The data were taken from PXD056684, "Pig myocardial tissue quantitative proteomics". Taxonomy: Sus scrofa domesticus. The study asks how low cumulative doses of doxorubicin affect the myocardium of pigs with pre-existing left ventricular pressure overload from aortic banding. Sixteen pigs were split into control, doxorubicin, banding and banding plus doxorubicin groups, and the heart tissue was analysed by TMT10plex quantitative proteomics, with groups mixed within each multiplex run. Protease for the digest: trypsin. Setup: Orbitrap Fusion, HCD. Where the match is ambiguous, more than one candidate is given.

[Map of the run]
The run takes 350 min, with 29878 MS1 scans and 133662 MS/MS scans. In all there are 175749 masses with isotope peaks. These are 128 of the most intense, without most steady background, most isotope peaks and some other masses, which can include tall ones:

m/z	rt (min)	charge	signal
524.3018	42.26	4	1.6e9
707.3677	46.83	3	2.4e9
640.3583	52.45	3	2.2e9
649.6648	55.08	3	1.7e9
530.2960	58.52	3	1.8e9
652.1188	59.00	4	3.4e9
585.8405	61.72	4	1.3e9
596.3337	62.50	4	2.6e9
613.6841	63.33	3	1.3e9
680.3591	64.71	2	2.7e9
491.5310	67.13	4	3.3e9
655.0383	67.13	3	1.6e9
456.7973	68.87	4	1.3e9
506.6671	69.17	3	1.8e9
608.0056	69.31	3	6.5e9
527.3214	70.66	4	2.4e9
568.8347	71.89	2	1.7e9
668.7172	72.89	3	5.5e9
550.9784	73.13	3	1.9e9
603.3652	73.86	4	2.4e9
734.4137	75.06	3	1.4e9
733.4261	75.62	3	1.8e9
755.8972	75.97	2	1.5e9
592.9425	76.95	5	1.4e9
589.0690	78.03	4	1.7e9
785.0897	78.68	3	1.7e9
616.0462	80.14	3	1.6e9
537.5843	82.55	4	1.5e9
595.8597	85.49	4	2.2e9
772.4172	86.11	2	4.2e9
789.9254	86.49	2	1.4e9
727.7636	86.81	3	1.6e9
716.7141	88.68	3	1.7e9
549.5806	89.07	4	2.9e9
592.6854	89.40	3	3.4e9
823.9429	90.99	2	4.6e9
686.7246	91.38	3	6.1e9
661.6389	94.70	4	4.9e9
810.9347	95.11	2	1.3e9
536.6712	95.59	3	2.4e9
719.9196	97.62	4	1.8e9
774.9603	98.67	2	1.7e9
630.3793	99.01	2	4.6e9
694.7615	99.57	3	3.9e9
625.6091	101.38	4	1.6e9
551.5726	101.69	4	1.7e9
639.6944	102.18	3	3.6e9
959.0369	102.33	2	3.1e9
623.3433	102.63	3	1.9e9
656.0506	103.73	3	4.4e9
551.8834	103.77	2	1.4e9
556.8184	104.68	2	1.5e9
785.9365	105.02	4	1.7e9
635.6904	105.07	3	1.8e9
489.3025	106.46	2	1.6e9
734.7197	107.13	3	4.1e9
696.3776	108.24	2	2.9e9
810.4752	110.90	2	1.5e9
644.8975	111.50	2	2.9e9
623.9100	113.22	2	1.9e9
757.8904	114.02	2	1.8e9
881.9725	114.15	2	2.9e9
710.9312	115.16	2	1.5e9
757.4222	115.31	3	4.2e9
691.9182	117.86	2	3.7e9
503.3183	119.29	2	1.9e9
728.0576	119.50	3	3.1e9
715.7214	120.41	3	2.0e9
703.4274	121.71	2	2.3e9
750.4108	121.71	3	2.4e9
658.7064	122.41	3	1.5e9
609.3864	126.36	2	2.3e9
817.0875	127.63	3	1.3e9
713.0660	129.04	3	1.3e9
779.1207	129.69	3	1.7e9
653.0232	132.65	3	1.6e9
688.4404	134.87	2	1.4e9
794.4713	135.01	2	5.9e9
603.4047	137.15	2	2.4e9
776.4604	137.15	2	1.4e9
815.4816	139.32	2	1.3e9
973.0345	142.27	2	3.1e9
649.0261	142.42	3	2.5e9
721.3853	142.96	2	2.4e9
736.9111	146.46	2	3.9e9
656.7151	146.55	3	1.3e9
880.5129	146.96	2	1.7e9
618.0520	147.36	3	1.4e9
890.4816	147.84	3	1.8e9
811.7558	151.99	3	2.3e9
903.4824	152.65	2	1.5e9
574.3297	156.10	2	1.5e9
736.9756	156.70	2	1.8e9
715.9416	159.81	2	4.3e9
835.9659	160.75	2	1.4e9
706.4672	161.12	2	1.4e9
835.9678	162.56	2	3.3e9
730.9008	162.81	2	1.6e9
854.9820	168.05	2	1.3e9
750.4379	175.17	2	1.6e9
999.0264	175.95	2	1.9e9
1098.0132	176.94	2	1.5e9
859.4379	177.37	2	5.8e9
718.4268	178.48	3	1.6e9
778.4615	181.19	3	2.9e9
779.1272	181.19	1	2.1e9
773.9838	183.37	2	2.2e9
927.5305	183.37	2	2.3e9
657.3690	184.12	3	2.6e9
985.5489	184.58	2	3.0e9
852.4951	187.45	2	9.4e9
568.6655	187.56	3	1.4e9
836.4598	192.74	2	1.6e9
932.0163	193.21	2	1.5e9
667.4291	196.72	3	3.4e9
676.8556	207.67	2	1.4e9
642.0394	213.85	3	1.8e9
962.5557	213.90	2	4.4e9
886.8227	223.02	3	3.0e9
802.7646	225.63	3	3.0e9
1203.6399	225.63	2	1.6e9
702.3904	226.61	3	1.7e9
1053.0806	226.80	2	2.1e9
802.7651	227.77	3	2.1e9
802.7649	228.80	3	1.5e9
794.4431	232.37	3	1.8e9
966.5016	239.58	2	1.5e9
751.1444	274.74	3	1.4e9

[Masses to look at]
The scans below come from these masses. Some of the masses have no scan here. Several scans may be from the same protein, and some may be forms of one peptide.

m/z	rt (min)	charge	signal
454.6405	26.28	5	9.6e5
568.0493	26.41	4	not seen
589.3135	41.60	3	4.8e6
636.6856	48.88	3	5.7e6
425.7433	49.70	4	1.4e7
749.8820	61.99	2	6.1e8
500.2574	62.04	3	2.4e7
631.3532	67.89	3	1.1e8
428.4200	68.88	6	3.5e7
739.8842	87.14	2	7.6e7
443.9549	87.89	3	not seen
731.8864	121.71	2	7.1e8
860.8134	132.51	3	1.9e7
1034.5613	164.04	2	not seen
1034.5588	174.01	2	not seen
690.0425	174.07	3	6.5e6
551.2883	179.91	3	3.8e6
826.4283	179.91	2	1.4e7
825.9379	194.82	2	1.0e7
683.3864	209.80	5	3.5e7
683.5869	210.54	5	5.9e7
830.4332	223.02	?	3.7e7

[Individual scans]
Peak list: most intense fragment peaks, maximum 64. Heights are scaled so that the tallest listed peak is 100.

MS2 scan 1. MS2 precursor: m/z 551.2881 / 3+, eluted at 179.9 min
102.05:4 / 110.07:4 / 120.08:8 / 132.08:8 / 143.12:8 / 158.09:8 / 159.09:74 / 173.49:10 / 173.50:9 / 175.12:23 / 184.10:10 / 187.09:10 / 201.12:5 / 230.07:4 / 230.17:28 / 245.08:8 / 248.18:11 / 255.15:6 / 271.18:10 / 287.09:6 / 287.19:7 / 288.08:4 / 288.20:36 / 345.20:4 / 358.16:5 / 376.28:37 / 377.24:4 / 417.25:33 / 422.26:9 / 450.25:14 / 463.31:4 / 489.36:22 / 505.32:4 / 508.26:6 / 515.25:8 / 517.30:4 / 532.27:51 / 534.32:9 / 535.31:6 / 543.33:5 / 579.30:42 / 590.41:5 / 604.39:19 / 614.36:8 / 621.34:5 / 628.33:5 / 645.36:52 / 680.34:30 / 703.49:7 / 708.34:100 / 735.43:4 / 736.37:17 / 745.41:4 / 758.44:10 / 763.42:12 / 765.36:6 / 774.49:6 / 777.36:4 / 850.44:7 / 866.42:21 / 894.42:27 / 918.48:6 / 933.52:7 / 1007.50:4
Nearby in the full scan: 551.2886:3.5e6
ID: [+229.1629]-GYEEWLLN[+0.9840]EIR
Confidence in the match: 99%
Not ruled out: nothing close
From: F-actin cross-linking protein (ACTN2, F1RHL9)
Ion assignments: 708.34 b4, 159.09 Imm-W, 645.36 y5, 532.27 y4, 579.30 b3, 288.20 y2, 417.25 y3, 680.34 a4, 230.17 whole tag, 894.42 b5, 175.12 y1, 866.42 a5, 450.25 b2, 271.18 y2-NH3, 758.44 y6, 422.26 a2, 515.25 y4-NH3, 158.09 y1-NH3, 245.08 internal N[+0.9840]E, 287.19 b1, 358.16 internal LN[+0.9840]E, 628.33 y5-NH3, 102.05 Imm-E, 1007.50 b6

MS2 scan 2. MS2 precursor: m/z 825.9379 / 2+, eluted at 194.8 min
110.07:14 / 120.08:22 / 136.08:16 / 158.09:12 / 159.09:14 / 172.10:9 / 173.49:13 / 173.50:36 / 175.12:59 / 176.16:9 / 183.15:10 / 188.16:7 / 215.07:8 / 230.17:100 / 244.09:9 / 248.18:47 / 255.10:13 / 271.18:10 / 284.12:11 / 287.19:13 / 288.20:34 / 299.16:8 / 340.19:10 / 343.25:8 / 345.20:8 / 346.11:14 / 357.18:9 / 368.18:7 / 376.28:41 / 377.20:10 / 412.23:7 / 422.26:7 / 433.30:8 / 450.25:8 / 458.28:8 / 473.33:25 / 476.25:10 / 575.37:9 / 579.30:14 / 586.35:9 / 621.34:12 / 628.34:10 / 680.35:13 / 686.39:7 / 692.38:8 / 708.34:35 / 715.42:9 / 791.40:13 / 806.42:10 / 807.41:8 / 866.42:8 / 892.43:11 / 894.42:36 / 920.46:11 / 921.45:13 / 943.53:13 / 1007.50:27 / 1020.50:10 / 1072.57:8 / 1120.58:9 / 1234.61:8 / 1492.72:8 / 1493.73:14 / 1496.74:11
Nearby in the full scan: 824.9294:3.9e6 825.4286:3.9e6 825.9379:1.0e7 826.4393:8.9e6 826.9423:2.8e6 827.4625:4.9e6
Compared with scan 1, the neutral mass is about 0.98 Da lighter. Shared peaks include scan 1's b1, b2, b3, b4, b5, b6, y1 and y2.
ID: [+229.1629]-GYEEWLLNEIR
Confidence in the match: 99%
Not ruled out: nothing close
From: F-actin cross-linking protein (ACTN2, F1RHL9)
Ion assignments: 230.17 whole tag, 175.12 y1, 894.42 b5, 708.34 b4, 288.20 y2, 1007.50 b6, 136.08 Imm-Y, 159.09 Imm-W, 579.30 b3, 287.19 b1, 943.53 y7, 680.35 a4, 158.09 y1-NH3, 271.18 y2-NH3, 1120.58 b7, 357.18 internal LNE, 1072.57 y8, 1234.61 b8, 450.25 b2, 866.42 a5, 422.26 a2

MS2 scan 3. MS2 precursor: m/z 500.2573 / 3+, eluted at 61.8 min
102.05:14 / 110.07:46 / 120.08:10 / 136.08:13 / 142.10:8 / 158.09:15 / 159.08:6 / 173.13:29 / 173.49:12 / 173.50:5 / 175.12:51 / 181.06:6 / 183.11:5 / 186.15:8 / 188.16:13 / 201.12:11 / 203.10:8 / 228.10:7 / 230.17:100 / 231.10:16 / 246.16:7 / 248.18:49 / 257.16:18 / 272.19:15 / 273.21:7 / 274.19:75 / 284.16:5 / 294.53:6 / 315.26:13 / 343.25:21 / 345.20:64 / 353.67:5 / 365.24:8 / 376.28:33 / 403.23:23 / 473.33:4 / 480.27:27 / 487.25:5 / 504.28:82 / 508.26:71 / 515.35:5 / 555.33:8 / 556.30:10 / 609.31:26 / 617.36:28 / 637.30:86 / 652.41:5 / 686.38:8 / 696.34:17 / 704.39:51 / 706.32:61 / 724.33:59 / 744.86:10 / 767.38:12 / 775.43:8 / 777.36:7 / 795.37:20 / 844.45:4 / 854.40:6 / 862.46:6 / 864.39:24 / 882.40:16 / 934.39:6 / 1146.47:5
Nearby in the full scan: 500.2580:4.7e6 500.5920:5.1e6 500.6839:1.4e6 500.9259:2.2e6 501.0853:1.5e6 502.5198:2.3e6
ID: [+229.1629]-DYESASLTEVR
Confidence in the match: 99%
Not ruled out: nothing close
From: F-actin cross-linking protein (ACTN2, F1RHL9)
Ion assignments: 230.17 whole tag, 637.30 b3, 504.28 y4, 274.19 y2, 508.26 b2, 345.20 b1, 706.32 b4-H2O, 724.33 b4, 175.12 y1, 704.39 y6, 173.13 internal SL-CO, 617.36 y5, 480.27 a2, 609.31 a3, 864.39 b6-H2O, 403.23 y3, 795.37 b5, 257.16 y2-NH3, 696.34 a4, 882.40 b6, 231.10 internal TE, 158.09 y1-NH3, 102.05 Imm-E, 136.08 Imm-Y, 767.38 a5, 201.12 internal SL, 775.43 y7, 203.10 internal TE-CO, 686.38 y6-H2O, 777.36 b5-H2O, 862.46 y8, 159.08 internal SA, 854.40 a6, 183.11 internal SL-H2O, 487.25 y4-NH3, 844.45 y8-H2O

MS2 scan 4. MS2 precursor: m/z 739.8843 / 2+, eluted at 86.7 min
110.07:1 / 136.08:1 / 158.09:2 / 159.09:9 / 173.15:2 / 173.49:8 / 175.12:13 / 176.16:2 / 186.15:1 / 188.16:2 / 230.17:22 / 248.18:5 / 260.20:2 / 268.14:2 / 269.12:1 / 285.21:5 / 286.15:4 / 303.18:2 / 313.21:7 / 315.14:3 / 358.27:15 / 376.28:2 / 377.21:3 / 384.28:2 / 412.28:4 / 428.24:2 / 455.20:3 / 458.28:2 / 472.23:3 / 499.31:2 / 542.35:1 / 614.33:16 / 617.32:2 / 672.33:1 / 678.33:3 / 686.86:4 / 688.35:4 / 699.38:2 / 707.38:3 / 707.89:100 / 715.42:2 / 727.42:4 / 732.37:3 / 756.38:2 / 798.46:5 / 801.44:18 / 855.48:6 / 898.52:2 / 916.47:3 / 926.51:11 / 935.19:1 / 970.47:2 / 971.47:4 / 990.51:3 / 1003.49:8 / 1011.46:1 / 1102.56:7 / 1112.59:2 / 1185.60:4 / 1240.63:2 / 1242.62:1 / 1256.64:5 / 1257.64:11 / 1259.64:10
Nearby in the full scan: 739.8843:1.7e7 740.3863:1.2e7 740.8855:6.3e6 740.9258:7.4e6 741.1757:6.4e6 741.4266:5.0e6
ID: [+229.1629]-M[+15.9949]VSDIAGAWQR
Confidence in the match: 99%
Not ruled out: nothing close
From: F-actin cross-linking protein (ACTN2, F1RHL9)
Ion assignments: 707.89 p-CH4SO 2+, 230.17 whole tag, 801.44 y7, 614.33 b4-CH4SO, 175.12 y1, 926.51 b8-CH4SO, 159.09 Imm-W, 1003.49 y9, 1102.56 y10, 855.48 b7-CH4SO, 798.46 b6-CH4SO, 286.15 y2-NH3, 727.42 b5-CH4SO, 412.28 b2-CH4SO, 688.35 y6, 916.47 y8, 377.21 b1, 472.23 y3-NH3, 678.33 b4, 990.51 b8, 315.14 internal GAW, 617.32 y5, 499.31 b3-CH4SO, 158.09 y1-NH3, 1112.59 b9-CH4SO, 303.18 y2

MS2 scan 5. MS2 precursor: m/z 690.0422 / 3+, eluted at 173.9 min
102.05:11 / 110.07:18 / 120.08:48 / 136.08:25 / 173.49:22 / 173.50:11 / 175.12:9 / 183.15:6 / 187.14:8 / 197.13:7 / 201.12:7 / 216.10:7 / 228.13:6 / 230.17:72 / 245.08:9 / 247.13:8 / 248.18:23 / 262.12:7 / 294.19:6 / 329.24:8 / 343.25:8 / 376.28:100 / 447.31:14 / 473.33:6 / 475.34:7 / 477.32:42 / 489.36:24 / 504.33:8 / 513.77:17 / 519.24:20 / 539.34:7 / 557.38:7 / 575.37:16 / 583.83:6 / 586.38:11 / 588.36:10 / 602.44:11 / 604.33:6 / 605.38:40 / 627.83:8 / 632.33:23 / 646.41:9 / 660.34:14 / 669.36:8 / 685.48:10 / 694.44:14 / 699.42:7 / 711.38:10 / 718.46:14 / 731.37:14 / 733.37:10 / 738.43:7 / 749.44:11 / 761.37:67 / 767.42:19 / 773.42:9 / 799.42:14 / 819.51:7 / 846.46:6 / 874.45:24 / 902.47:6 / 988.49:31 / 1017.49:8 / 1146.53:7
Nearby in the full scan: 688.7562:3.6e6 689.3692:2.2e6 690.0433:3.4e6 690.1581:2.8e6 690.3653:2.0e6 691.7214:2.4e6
ID: [+229.1629]-C[+57.0215]Q[+0.9840]LEINFNTLQTK[+229.1629]
Confidence in the match: 99%
Not ruled out: nothing close
From: F-actin cross-linking protein (ACTN2, F1RHL9)
Ion assignments: 376.28 y1, 230.17 whole tag, 761.37 b4, 120.08 Imm-F, 477.32 y2, 605.38 y3, 988.49 b6, 874.45 b5, 632.33 b3, 519.24 b2, 718.46 y4, 102.05 Imm-E, 588.36 y3-NH3, 733.37 a4, 819.51 y5, 262.12 internal NF, 216.10 internal NT, 228.13 internal IN, 846.46 a5, 604.33 a3, 294.19 y3-H2O 2+

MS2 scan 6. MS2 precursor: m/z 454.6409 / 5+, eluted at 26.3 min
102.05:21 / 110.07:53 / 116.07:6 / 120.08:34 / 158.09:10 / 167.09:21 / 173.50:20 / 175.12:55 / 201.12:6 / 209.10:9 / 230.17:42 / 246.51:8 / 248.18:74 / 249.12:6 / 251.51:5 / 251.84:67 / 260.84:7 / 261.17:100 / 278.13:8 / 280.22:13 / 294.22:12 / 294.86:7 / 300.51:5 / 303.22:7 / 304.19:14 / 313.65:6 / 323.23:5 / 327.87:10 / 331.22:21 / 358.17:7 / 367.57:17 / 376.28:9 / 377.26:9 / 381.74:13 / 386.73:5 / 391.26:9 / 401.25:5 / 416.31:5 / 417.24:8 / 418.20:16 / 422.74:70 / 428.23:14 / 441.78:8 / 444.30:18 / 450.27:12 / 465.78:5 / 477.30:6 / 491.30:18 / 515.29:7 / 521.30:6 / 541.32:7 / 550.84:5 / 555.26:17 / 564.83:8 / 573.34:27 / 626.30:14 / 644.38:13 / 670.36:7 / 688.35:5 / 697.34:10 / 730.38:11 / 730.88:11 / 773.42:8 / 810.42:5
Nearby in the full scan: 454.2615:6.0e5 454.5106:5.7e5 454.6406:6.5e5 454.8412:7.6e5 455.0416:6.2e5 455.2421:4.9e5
ID: [+229.1629]-K[+229.1629]H[+57.0215]EAFESDLAAHQDR
Confidence in the match: 75%
Not ruled out: nothing close
From: F-actin cross-linking protein (ACTN2, F1RHL9), if the peptide is right
Ion assignments: 261.17 b2 3+, 175.12 y1, 110.07 Imm-H, 230.17 whole tag, 120.08 Imm-F, 102.05 Imm-E, 491.30 b4 2+, 555.26 y4, 418.20 y3, 304.19 b3 3+, 626.30 y5, 294.22 b1 2+, 730.88 b8 2+ M+1, 730.38 b8 2+, 327.87 b4 3+, 158.09 y1-NH3, 697.34 y6, 391.26 b2 2+, 278.13 y4 2+, 564.83 b5 2+, 313.65 y5 2+, 810.42 y7

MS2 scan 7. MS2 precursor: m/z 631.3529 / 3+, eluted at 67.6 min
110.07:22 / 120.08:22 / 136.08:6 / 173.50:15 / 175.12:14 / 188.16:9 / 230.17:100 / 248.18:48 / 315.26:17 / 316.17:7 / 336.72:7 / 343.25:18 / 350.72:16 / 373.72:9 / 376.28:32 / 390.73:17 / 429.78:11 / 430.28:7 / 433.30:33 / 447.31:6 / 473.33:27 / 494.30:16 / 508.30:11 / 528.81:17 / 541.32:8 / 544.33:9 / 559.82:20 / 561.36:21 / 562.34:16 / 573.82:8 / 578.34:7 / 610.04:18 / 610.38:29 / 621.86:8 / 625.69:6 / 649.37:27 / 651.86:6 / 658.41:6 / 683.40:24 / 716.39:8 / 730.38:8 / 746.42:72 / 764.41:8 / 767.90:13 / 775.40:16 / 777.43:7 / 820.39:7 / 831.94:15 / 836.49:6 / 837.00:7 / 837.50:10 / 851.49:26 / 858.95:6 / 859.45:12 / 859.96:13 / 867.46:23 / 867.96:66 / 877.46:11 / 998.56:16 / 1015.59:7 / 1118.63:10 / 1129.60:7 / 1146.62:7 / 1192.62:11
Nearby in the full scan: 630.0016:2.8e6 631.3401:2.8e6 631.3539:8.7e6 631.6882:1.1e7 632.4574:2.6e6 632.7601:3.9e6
ID: [+229.1629]-LSNRPAFMPSEGK[+229.1629]
Confidence in the match: 50%
Not ruled out: [+229.1629]-ISNRPAFMPSEGK[+229.1629] - 50%
These differ only by I and L, which have the same mass.
From: F-actin cross-linking protein (ACTN2, F1RHL9)
Ion assignments under the best match: 230.17 whole tag, 746.42 y5, 433.30 y2, 376.28 y1, 649.37 y4, 851.49 b6-NH3, 683.40 b4-NH3, 120.08 Imm-F, 343.25 b1, 315.26 a1, 390.73 b5-NH3 2+, 562.34 y3, 775.40 y12 2+, 350.72 b4 2+, 998.56 b7-NH3, 859.45 y6-H2O, 1192.62 y9, 877.46 y6, 508.30 b7 2+, 1118.63 a8, 373.72 y5 2+, 544.33 b3, 573.82 b8 2+, 730.38 b11 2+, 1146.62 b8, 430.28 b2, 316.17 internal PAF, 1129.60 b8-NH3, 1015.59 b7

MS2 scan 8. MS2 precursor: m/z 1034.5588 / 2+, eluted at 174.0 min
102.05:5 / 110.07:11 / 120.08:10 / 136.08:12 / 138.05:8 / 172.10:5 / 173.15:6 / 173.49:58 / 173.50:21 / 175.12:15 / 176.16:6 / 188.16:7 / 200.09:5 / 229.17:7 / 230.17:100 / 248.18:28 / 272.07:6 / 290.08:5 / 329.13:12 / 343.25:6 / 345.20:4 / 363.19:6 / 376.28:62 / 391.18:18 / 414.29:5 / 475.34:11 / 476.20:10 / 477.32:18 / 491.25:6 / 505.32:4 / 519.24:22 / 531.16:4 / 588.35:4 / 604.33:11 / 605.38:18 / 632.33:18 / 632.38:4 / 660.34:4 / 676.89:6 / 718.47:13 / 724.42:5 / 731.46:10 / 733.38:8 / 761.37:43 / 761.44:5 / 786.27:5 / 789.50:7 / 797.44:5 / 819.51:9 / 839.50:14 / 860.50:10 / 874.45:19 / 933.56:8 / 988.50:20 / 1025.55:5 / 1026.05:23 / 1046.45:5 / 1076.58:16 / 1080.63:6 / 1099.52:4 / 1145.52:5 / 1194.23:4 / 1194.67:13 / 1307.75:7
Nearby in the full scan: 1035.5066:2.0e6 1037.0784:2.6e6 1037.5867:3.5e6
Same neutral mass as scan 5, at another charge and at about the same time. Shared peaks include that scan's b4, b5, b6, y1, y2, y3, y4 and y5.
ID: [+229.1629]-C[+57.0215]Q[+0.9840]LEINFNTLQTK[+229.1629]
Confidence in the match: 99%
Not ruled out: nothing close
From: F-actin cross-linking protein (ACTN2, F1RHL9)
Ion assignments: 230.17 whole tag, 376.28 y1, 761.37 b4, 1026.05 p-NH3 2+, 519.24 b2, 988.50 b6, 874.45 b5, 605.38 y3, 477.32 y2, 632.33 b3, 718.47 y4, 1194.67 y8, 604.33 a3, 120.08 Imm-F, 819.51 y5, 933.56 y6, 733.38 a4, 1307.75 y9, 491.25 a2, 1080.63 y7, 102.05 Imm-E, 1025.55 p-H2O 2+, 588.35 y3-NH3

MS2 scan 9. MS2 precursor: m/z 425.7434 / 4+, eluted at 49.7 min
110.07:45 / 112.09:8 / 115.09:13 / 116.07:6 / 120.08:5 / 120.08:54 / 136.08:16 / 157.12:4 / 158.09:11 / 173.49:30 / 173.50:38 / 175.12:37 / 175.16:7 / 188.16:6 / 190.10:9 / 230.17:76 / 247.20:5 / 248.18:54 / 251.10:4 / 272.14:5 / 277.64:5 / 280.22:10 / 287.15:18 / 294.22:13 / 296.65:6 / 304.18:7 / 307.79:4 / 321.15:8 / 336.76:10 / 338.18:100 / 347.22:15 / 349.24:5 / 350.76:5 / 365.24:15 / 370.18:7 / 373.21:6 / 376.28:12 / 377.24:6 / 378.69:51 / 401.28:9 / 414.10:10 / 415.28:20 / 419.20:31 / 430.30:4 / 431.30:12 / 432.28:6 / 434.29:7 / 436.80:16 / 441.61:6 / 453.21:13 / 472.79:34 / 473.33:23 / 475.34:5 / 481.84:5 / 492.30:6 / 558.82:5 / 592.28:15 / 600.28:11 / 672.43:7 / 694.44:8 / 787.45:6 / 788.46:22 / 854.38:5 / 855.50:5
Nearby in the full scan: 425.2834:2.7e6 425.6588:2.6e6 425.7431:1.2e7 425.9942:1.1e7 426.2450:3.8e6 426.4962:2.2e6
ID: [+229.1629]-K[+229.1629]LEDFRDYR
Confidence in the match: 99%
Not ruled out: nothing close
From: F-actin cross-linking protein (ACTN2, F1RHL9)
Ion assignments: 338.18 y2, 230.17 whole tag, 120.08 Imm-F, 378.69 y5 2+, 175.12 y1, 472.79 b4 2+, 419.20 internal DFR, 415.28 b3 2+, 136.08 Imm-Y, 592.28 y4-NH3, 453.21 y3, 294.22 b1 2+, 158.09 y1-NH3, 112.09 Imm-R-NH3, 321.15 y2-NH3, 370.18 y5-NH3 2+, 296.65 y4-NH3 2+, 350.76 b2 2+, 854.38 y6-NH3

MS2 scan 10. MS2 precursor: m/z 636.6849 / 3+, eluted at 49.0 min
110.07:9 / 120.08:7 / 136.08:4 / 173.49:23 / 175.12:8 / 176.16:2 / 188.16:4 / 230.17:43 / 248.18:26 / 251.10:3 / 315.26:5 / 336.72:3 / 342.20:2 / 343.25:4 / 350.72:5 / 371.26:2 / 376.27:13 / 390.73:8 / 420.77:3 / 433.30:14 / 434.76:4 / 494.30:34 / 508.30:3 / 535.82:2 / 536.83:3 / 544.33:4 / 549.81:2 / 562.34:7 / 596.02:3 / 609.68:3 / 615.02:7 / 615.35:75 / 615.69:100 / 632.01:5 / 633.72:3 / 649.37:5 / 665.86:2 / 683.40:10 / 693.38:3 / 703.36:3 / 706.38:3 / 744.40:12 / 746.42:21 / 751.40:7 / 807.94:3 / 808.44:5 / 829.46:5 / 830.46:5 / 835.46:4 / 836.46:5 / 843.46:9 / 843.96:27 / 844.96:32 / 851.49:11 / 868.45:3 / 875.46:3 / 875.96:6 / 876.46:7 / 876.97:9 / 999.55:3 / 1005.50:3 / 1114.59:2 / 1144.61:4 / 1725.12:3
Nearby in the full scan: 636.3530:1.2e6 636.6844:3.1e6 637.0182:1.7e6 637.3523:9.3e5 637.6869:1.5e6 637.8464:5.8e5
ID: [+229.1629]-LSNRPAFM[+15.9949]PSEGK[+229.1629]
Confidence in the match: 50%
Not ruled out: [+229.1629]-ISNRPAFM[+15.9949]PSEGK[+229.1629] - 50%
These differ only by I and L, which have the same mass.
From: F-actin cross-linking protein (ACTN2, F1RHL9)
Ion assignments under the best match: 615.69 p-CH4SO 3+ M+1, 615.35 p-CH4SO 3+, 230.17 whole tag, 746.42 y5, 433.30 y2, 376.27 y1, 851.49 b6-NH3, 683.40 b4-NH3, 390.73 b5-NH3 2+, 120.08 Imm-F, 562.34 y3, 830.46 y6-CH4SO M+1, 829.46 y6-CH4SO, 649.37 y4, 350.72 b4 2+, 315.26 a1, 343.25 b1, 434.76 b6 2+, 544.33 b3, 1144.61 b8-H2O, 875.46 y6-H2O, 508.30 b7 2+, 342.20 b4-NH3 2+

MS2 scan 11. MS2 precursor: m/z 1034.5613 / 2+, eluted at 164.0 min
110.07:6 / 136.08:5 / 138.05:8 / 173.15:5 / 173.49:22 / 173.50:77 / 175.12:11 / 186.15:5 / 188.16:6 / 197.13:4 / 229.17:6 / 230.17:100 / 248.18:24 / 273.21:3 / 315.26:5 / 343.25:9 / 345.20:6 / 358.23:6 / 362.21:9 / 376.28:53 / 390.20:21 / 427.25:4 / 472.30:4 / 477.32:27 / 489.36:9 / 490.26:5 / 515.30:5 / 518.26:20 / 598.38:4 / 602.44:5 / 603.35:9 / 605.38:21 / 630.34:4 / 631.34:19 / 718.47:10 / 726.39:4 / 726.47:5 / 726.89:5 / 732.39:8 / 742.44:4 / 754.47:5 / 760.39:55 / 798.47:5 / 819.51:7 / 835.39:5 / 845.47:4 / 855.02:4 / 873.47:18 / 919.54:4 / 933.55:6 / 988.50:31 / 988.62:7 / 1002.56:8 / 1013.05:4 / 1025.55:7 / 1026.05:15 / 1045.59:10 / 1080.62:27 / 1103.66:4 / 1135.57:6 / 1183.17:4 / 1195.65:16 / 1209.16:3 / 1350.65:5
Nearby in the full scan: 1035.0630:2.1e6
The same neutral mass as scan 5, in a different charge state, but 10 min earlier. A modification may sit on another residue here, which would move the fragments between the two sites. Shared peaks include scan 5's b6, y1, y2, y3, y4 and y5.
ID: [+229.1629]-C[+57.0215]QLEIN[+0.9840]FNTLQTK[+229.1629]
Confidence in the match: 99%
Not ruled out: nothing close
From: F-actin cross-linking protein (ACTN2, F1RHL9)
Ion assignments: 230.17 whole tag, 760.39 b4, 376.28 y1, 988.50 b6, 1080.62 y7, 477.32 y2, 605.38 y3, 390.20 b1, 518.26 b2, 631.34 b3, 873.47 b5, 1195.65 y8, 1026.05 p-NH3 2+, 718.47 y4, 603.35 a3, 362.21 a1, 732.39 a4, 819.51 y5, 1025.55 p-H2O 2+, 933.55 y6, 1135.57 b7, 1350.65 b9, 490.26 a2, 845.47 a5

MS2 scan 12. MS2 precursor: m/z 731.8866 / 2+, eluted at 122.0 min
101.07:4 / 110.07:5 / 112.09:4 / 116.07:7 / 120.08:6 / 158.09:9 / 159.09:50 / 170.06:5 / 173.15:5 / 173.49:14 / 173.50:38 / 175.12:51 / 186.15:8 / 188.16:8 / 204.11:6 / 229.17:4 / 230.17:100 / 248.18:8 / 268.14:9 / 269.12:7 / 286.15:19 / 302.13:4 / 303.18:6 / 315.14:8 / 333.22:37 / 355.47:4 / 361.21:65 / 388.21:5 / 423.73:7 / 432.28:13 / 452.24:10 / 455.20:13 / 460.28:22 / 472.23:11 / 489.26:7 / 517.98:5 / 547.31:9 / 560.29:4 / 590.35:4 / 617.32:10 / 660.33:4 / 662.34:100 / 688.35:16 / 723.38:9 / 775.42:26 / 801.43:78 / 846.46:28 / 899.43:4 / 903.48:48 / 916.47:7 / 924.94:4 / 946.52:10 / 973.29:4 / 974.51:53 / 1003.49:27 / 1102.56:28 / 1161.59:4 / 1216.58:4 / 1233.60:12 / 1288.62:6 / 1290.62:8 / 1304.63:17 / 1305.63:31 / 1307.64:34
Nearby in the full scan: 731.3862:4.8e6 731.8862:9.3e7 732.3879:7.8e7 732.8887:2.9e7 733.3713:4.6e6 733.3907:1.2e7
Compared with scan 4, this peptide measures about 16.00 Da lighter. Recurring here: that scan's y1, y2, y5, y6, y7, y8, y9 and y10. Moved by the same mass: scan 4's b1 to 361.21, b4 to 662.34, b8 to 974.51.
ID: [+229.1629]-MVSDIAGAWQR
Confidence in the match: 99%
Not ruled out: nothing close
From: F-actin cross-linking protein (ACTN2, F1RHL9)
Ion assignments: 662.34 b4, 230.17 whole tag, 801.43 y7, 361.21 b1, 974.51 b8, 175.12 y1, 159.09 Imm-W, 903.48 b7, 333.22 a1, 846.46 b6, 1102.56 y10, 1003.49 y9, 775.42 b5, 460.28 b2, 286.15 y2-NH3, 688.35 y6, 432.28 a2, 472.23 y3-NH3, 617.32 y5, 946.52 a8, 547.31 b3, 158.09 y1-NH3, 723.38 p-NH3 2+, 315.14 internal WQ, 916.47 y8, 489.26 y3, 303.18 y2, 560.29 y4, 112.09 Imm-R-NH3, 899.43 y8-NH3, 302.13 internal VSD, 101.07 Imm-Q

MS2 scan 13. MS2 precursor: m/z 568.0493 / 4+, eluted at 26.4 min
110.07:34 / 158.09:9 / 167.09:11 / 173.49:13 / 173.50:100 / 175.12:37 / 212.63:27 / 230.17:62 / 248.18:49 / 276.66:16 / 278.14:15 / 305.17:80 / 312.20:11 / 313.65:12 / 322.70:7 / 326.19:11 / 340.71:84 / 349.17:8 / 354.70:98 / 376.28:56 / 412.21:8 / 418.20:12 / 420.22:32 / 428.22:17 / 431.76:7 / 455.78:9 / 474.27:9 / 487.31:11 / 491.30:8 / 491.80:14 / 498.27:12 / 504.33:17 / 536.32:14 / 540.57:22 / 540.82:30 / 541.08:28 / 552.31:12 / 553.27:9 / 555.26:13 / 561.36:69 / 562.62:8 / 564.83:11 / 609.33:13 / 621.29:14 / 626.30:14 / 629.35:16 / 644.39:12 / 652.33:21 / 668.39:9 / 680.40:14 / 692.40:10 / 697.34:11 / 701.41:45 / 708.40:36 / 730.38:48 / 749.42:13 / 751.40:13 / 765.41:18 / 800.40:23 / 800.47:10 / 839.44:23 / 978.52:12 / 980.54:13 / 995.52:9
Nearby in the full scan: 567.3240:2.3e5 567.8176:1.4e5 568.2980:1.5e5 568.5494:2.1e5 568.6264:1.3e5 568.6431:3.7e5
ID: [+229.1629]-K[+229.1629]H[+57.0215]EAFESDLAAHQDR
Confidence in the match: 70%
Not ruled out: nothing close
From: F-actin cross-linking protein (ACTN2, F1RHL9), if the peptide is right
Ion assignments: 230.17 whole tag, 730.38 b8 2+, 175.12 y1, 110.07 Imm-H, 629.35 b6 2+, 278.14 y4 2+, 626.30 y5, 555.26 y4, 418.20 y3, 313.65 y5 2+, 564.83 b5 2+, 697.34 y6, 158.09 y1-NH3, 455.78 b3 2+, 491.30 b4 2+, 349.17 y6 2+

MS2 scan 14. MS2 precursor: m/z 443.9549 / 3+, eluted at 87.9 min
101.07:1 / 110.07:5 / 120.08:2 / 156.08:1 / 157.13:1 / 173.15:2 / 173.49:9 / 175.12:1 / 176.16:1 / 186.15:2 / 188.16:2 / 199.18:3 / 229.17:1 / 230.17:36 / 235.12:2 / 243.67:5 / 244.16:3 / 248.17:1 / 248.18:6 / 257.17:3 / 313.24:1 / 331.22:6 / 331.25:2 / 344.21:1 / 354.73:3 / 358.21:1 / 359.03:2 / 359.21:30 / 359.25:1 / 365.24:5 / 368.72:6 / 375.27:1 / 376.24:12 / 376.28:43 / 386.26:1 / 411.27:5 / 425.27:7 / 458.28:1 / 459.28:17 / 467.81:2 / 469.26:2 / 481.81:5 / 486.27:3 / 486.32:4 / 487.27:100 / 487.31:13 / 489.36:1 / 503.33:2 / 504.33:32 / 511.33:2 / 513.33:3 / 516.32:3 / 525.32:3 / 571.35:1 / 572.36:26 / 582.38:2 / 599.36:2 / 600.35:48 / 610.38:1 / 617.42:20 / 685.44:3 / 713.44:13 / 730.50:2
ID: [+229.1629]-EQILLQK[+229.1629]
Confidence in the match: 99%
Not ruled out: nothing close
From: F-actin cross-linking protein (ACTN2, F1RHL9)
Ion assignments: 487.27 b2, 600.35 b3, 376.28 y1, 230.17 whole tag, 504.33 y2, 359.21 b1, 572.36 a3, 617.42 y3, 459.28 a2, 487.31 y2-NH3, 713.44 b4, 331.22 a1, 486.32 y6 2+, 244.16 y2-NH3 2+, 685.44 a4, 730.50 y4, 469.26 b2-H2O, 101.07 Imm-Q, 359.25 y1-NH3

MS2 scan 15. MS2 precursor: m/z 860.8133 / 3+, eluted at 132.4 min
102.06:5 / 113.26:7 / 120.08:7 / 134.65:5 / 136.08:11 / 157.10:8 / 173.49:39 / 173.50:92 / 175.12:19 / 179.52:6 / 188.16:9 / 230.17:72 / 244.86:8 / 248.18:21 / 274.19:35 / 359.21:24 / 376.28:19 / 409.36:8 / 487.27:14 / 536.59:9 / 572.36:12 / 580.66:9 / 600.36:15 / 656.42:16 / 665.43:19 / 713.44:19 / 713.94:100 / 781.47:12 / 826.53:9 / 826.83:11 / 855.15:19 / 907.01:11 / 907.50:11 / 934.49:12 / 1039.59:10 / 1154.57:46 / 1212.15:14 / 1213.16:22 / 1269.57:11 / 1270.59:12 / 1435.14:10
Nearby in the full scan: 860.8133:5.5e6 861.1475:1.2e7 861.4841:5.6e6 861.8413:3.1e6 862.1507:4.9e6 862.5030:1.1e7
Against scan 14, this peptide measures about 1250.58 Da heavier. Recurring here: that scan's b1, b2, b3 and b4.
ID: [+229.1629]-EQILLQK[+229.1629]DYESASLTEVR
Confidence in the match: 99%
Not ruled out: nothing close
From: F-actin cross-linking protein (ACTN2, F1RHL9)
Ion assignments: 713.94 b8 2+, 230.17 whole tag, 1154.57 y10, 274.19 y2, 359.21 b1, 855.15 p-NH3 3+, 175.12 y1, 713.44 b4, 656.42 b7 2+, 600.36 b3, 487.27 b2, 572.36 a3, 934.49 y14 2+, 136.08 Imm-Y, 1269.57 y11, 826.53 b5, 102.06 Imm-E

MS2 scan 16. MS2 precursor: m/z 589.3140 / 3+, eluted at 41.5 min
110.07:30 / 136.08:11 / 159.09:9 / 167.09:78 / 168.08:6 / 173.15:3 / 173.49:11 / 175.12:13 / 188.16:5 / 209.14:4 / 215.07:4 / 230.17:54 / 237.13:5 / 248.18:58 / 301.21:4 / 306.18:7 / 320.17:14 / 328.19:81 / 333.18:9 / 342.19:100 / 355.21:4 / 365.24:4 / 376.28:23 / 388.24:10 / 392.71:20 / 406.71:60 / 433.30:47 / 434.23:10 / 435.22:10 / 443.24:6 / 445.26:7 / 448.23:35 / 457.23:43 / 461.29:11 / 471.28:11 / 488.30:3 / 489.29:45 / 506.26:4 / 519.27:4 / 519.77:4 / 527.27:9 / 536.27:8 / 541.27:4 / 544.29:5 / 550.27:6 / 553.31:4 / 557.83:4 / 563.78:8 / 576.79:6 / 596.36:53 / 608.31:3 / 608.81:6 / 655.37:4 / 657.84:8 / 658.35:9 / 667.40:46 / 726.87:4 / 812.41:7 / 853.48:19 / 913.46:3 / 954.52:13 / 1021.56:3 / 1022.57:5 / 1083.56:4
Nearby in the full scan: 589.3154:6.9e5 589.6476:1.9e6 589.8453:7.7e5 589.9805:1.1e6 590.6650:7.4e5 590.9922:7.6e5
ID: [+229.1629]-ASTH[+57.0215]ETWAYGK[+229.1629]
Confidence in the match: 90%
Not ruled out: nothing close
From: F-actin cross-linking protein (ACTN2, F1RHL9)
Ion assignments: 342.19 b4 2+, 406.71 b5 2+, 230.17 whole tag, 596.36 y3, 433.30 y2, 667.40 y4, 489.29 b3, 457.23 b6 2+, 448.23 b6-H2O 2+, 110.07 Imm-H, 376.28 y1, 853.48 y5, 954.52 y6, 136.08 Imm-Y, 471.28 b3-H2O, 461.29 a3, 388.24 b2, 333.18 b4-H2O 2+, 159.09 Imm-W, 812.41 b5, 576.79 b8-H2O 2+, 550.27 b7 2+, 1083.56 y7, 541.27 b7-H2O 2+, 301.21 b1, 913.46 b6

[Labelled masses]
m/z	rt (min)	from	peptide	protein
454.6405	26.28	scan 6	[+229.1629]-K[+229.1629]H[+57.0215]EAFESDLAAHQDR (uncertain)	ACTN2, if the peptide is right
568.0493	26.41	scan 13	[+229.1629]-K[+229.1629]H[+57.0215]EAFESDLAAHQDR (uncertain)	ACTN2, if the peptide is right
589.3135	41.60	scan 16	[+229.1629]-ASTH[+57.0215]ETWAYGK[+229.1629]	ACTN2
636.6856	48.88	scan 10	[+229.1629]-LSNRPAFM[+15.9949]PSEGK[+229.1629] (I or L uncertain)	ACTN2
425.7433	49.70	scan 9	[+229.1629]-K[+229.1629]LEDFRDYR	ACTN2
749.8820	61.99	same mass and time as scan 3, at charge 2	[+229.1629]-DYESASLTEVR	ACTN2
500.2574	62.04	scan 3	[+229.1629]-DYESASLTEVR	ACTN2
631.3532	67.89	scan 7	[+229.1629]-LSNRPAFMPSEGK[+229.1629] (I or L uncertain)	ACTN2
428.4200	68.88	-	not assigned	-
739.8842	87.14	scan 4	[+229.1629]-M[+15.9949]VSDIAGAWQR	ACTN2
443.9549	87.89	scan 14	[+229.1629]-EQILLQK[+229.1629]	ACTN2
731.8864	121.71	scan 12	[+229.1629]-MVSDIAGAWQR	ACTN2
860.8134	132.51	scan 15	[+229.1629]-EQILLQK[+229.1629]DYESASLTEVR	ACTN2
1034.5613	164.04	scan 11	[+229.1629]-C[+57.0215]QLEIN[+0.9840]FNTLQTK[+229.1629]	ACTN2
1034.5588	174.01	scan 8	[+229.1629]-C[+57.0215]Q[+0.9840]LEINFNTLQTK[+229.1629]	ACTN2
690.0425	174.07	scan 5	[+229.1629]-C[+57.0215]Q[+0.9840]LEINFNTLQTK[+229.1629]	ACTN2
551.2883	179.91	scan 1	[+229.1629]-GYEEWLLN[+0.9840]EIR	ACTN2
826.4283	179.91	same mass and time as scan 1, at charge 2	[+229.1629]-GYEEWLLN[+0.9840]EIR	ACTN2
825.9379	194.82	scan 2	[+229.1629]-GYEEWLLNEIR	ACTN2
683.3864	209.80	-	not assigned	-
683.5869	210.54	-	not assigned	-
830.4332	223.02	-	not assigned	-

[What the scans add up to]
- Scans 1, 2, 3, 4, 5, 7, 8, 9, 10, 11, 12, 14, 15 and 16: 9 peptides of F-actin cross-linking protein (ACTN2, F1RHL9). These scans cover residues 319-327, 339-351, 354-377, 384-394 and 410-438 of its 894 residues. Scans 6 and 13 may belong here too.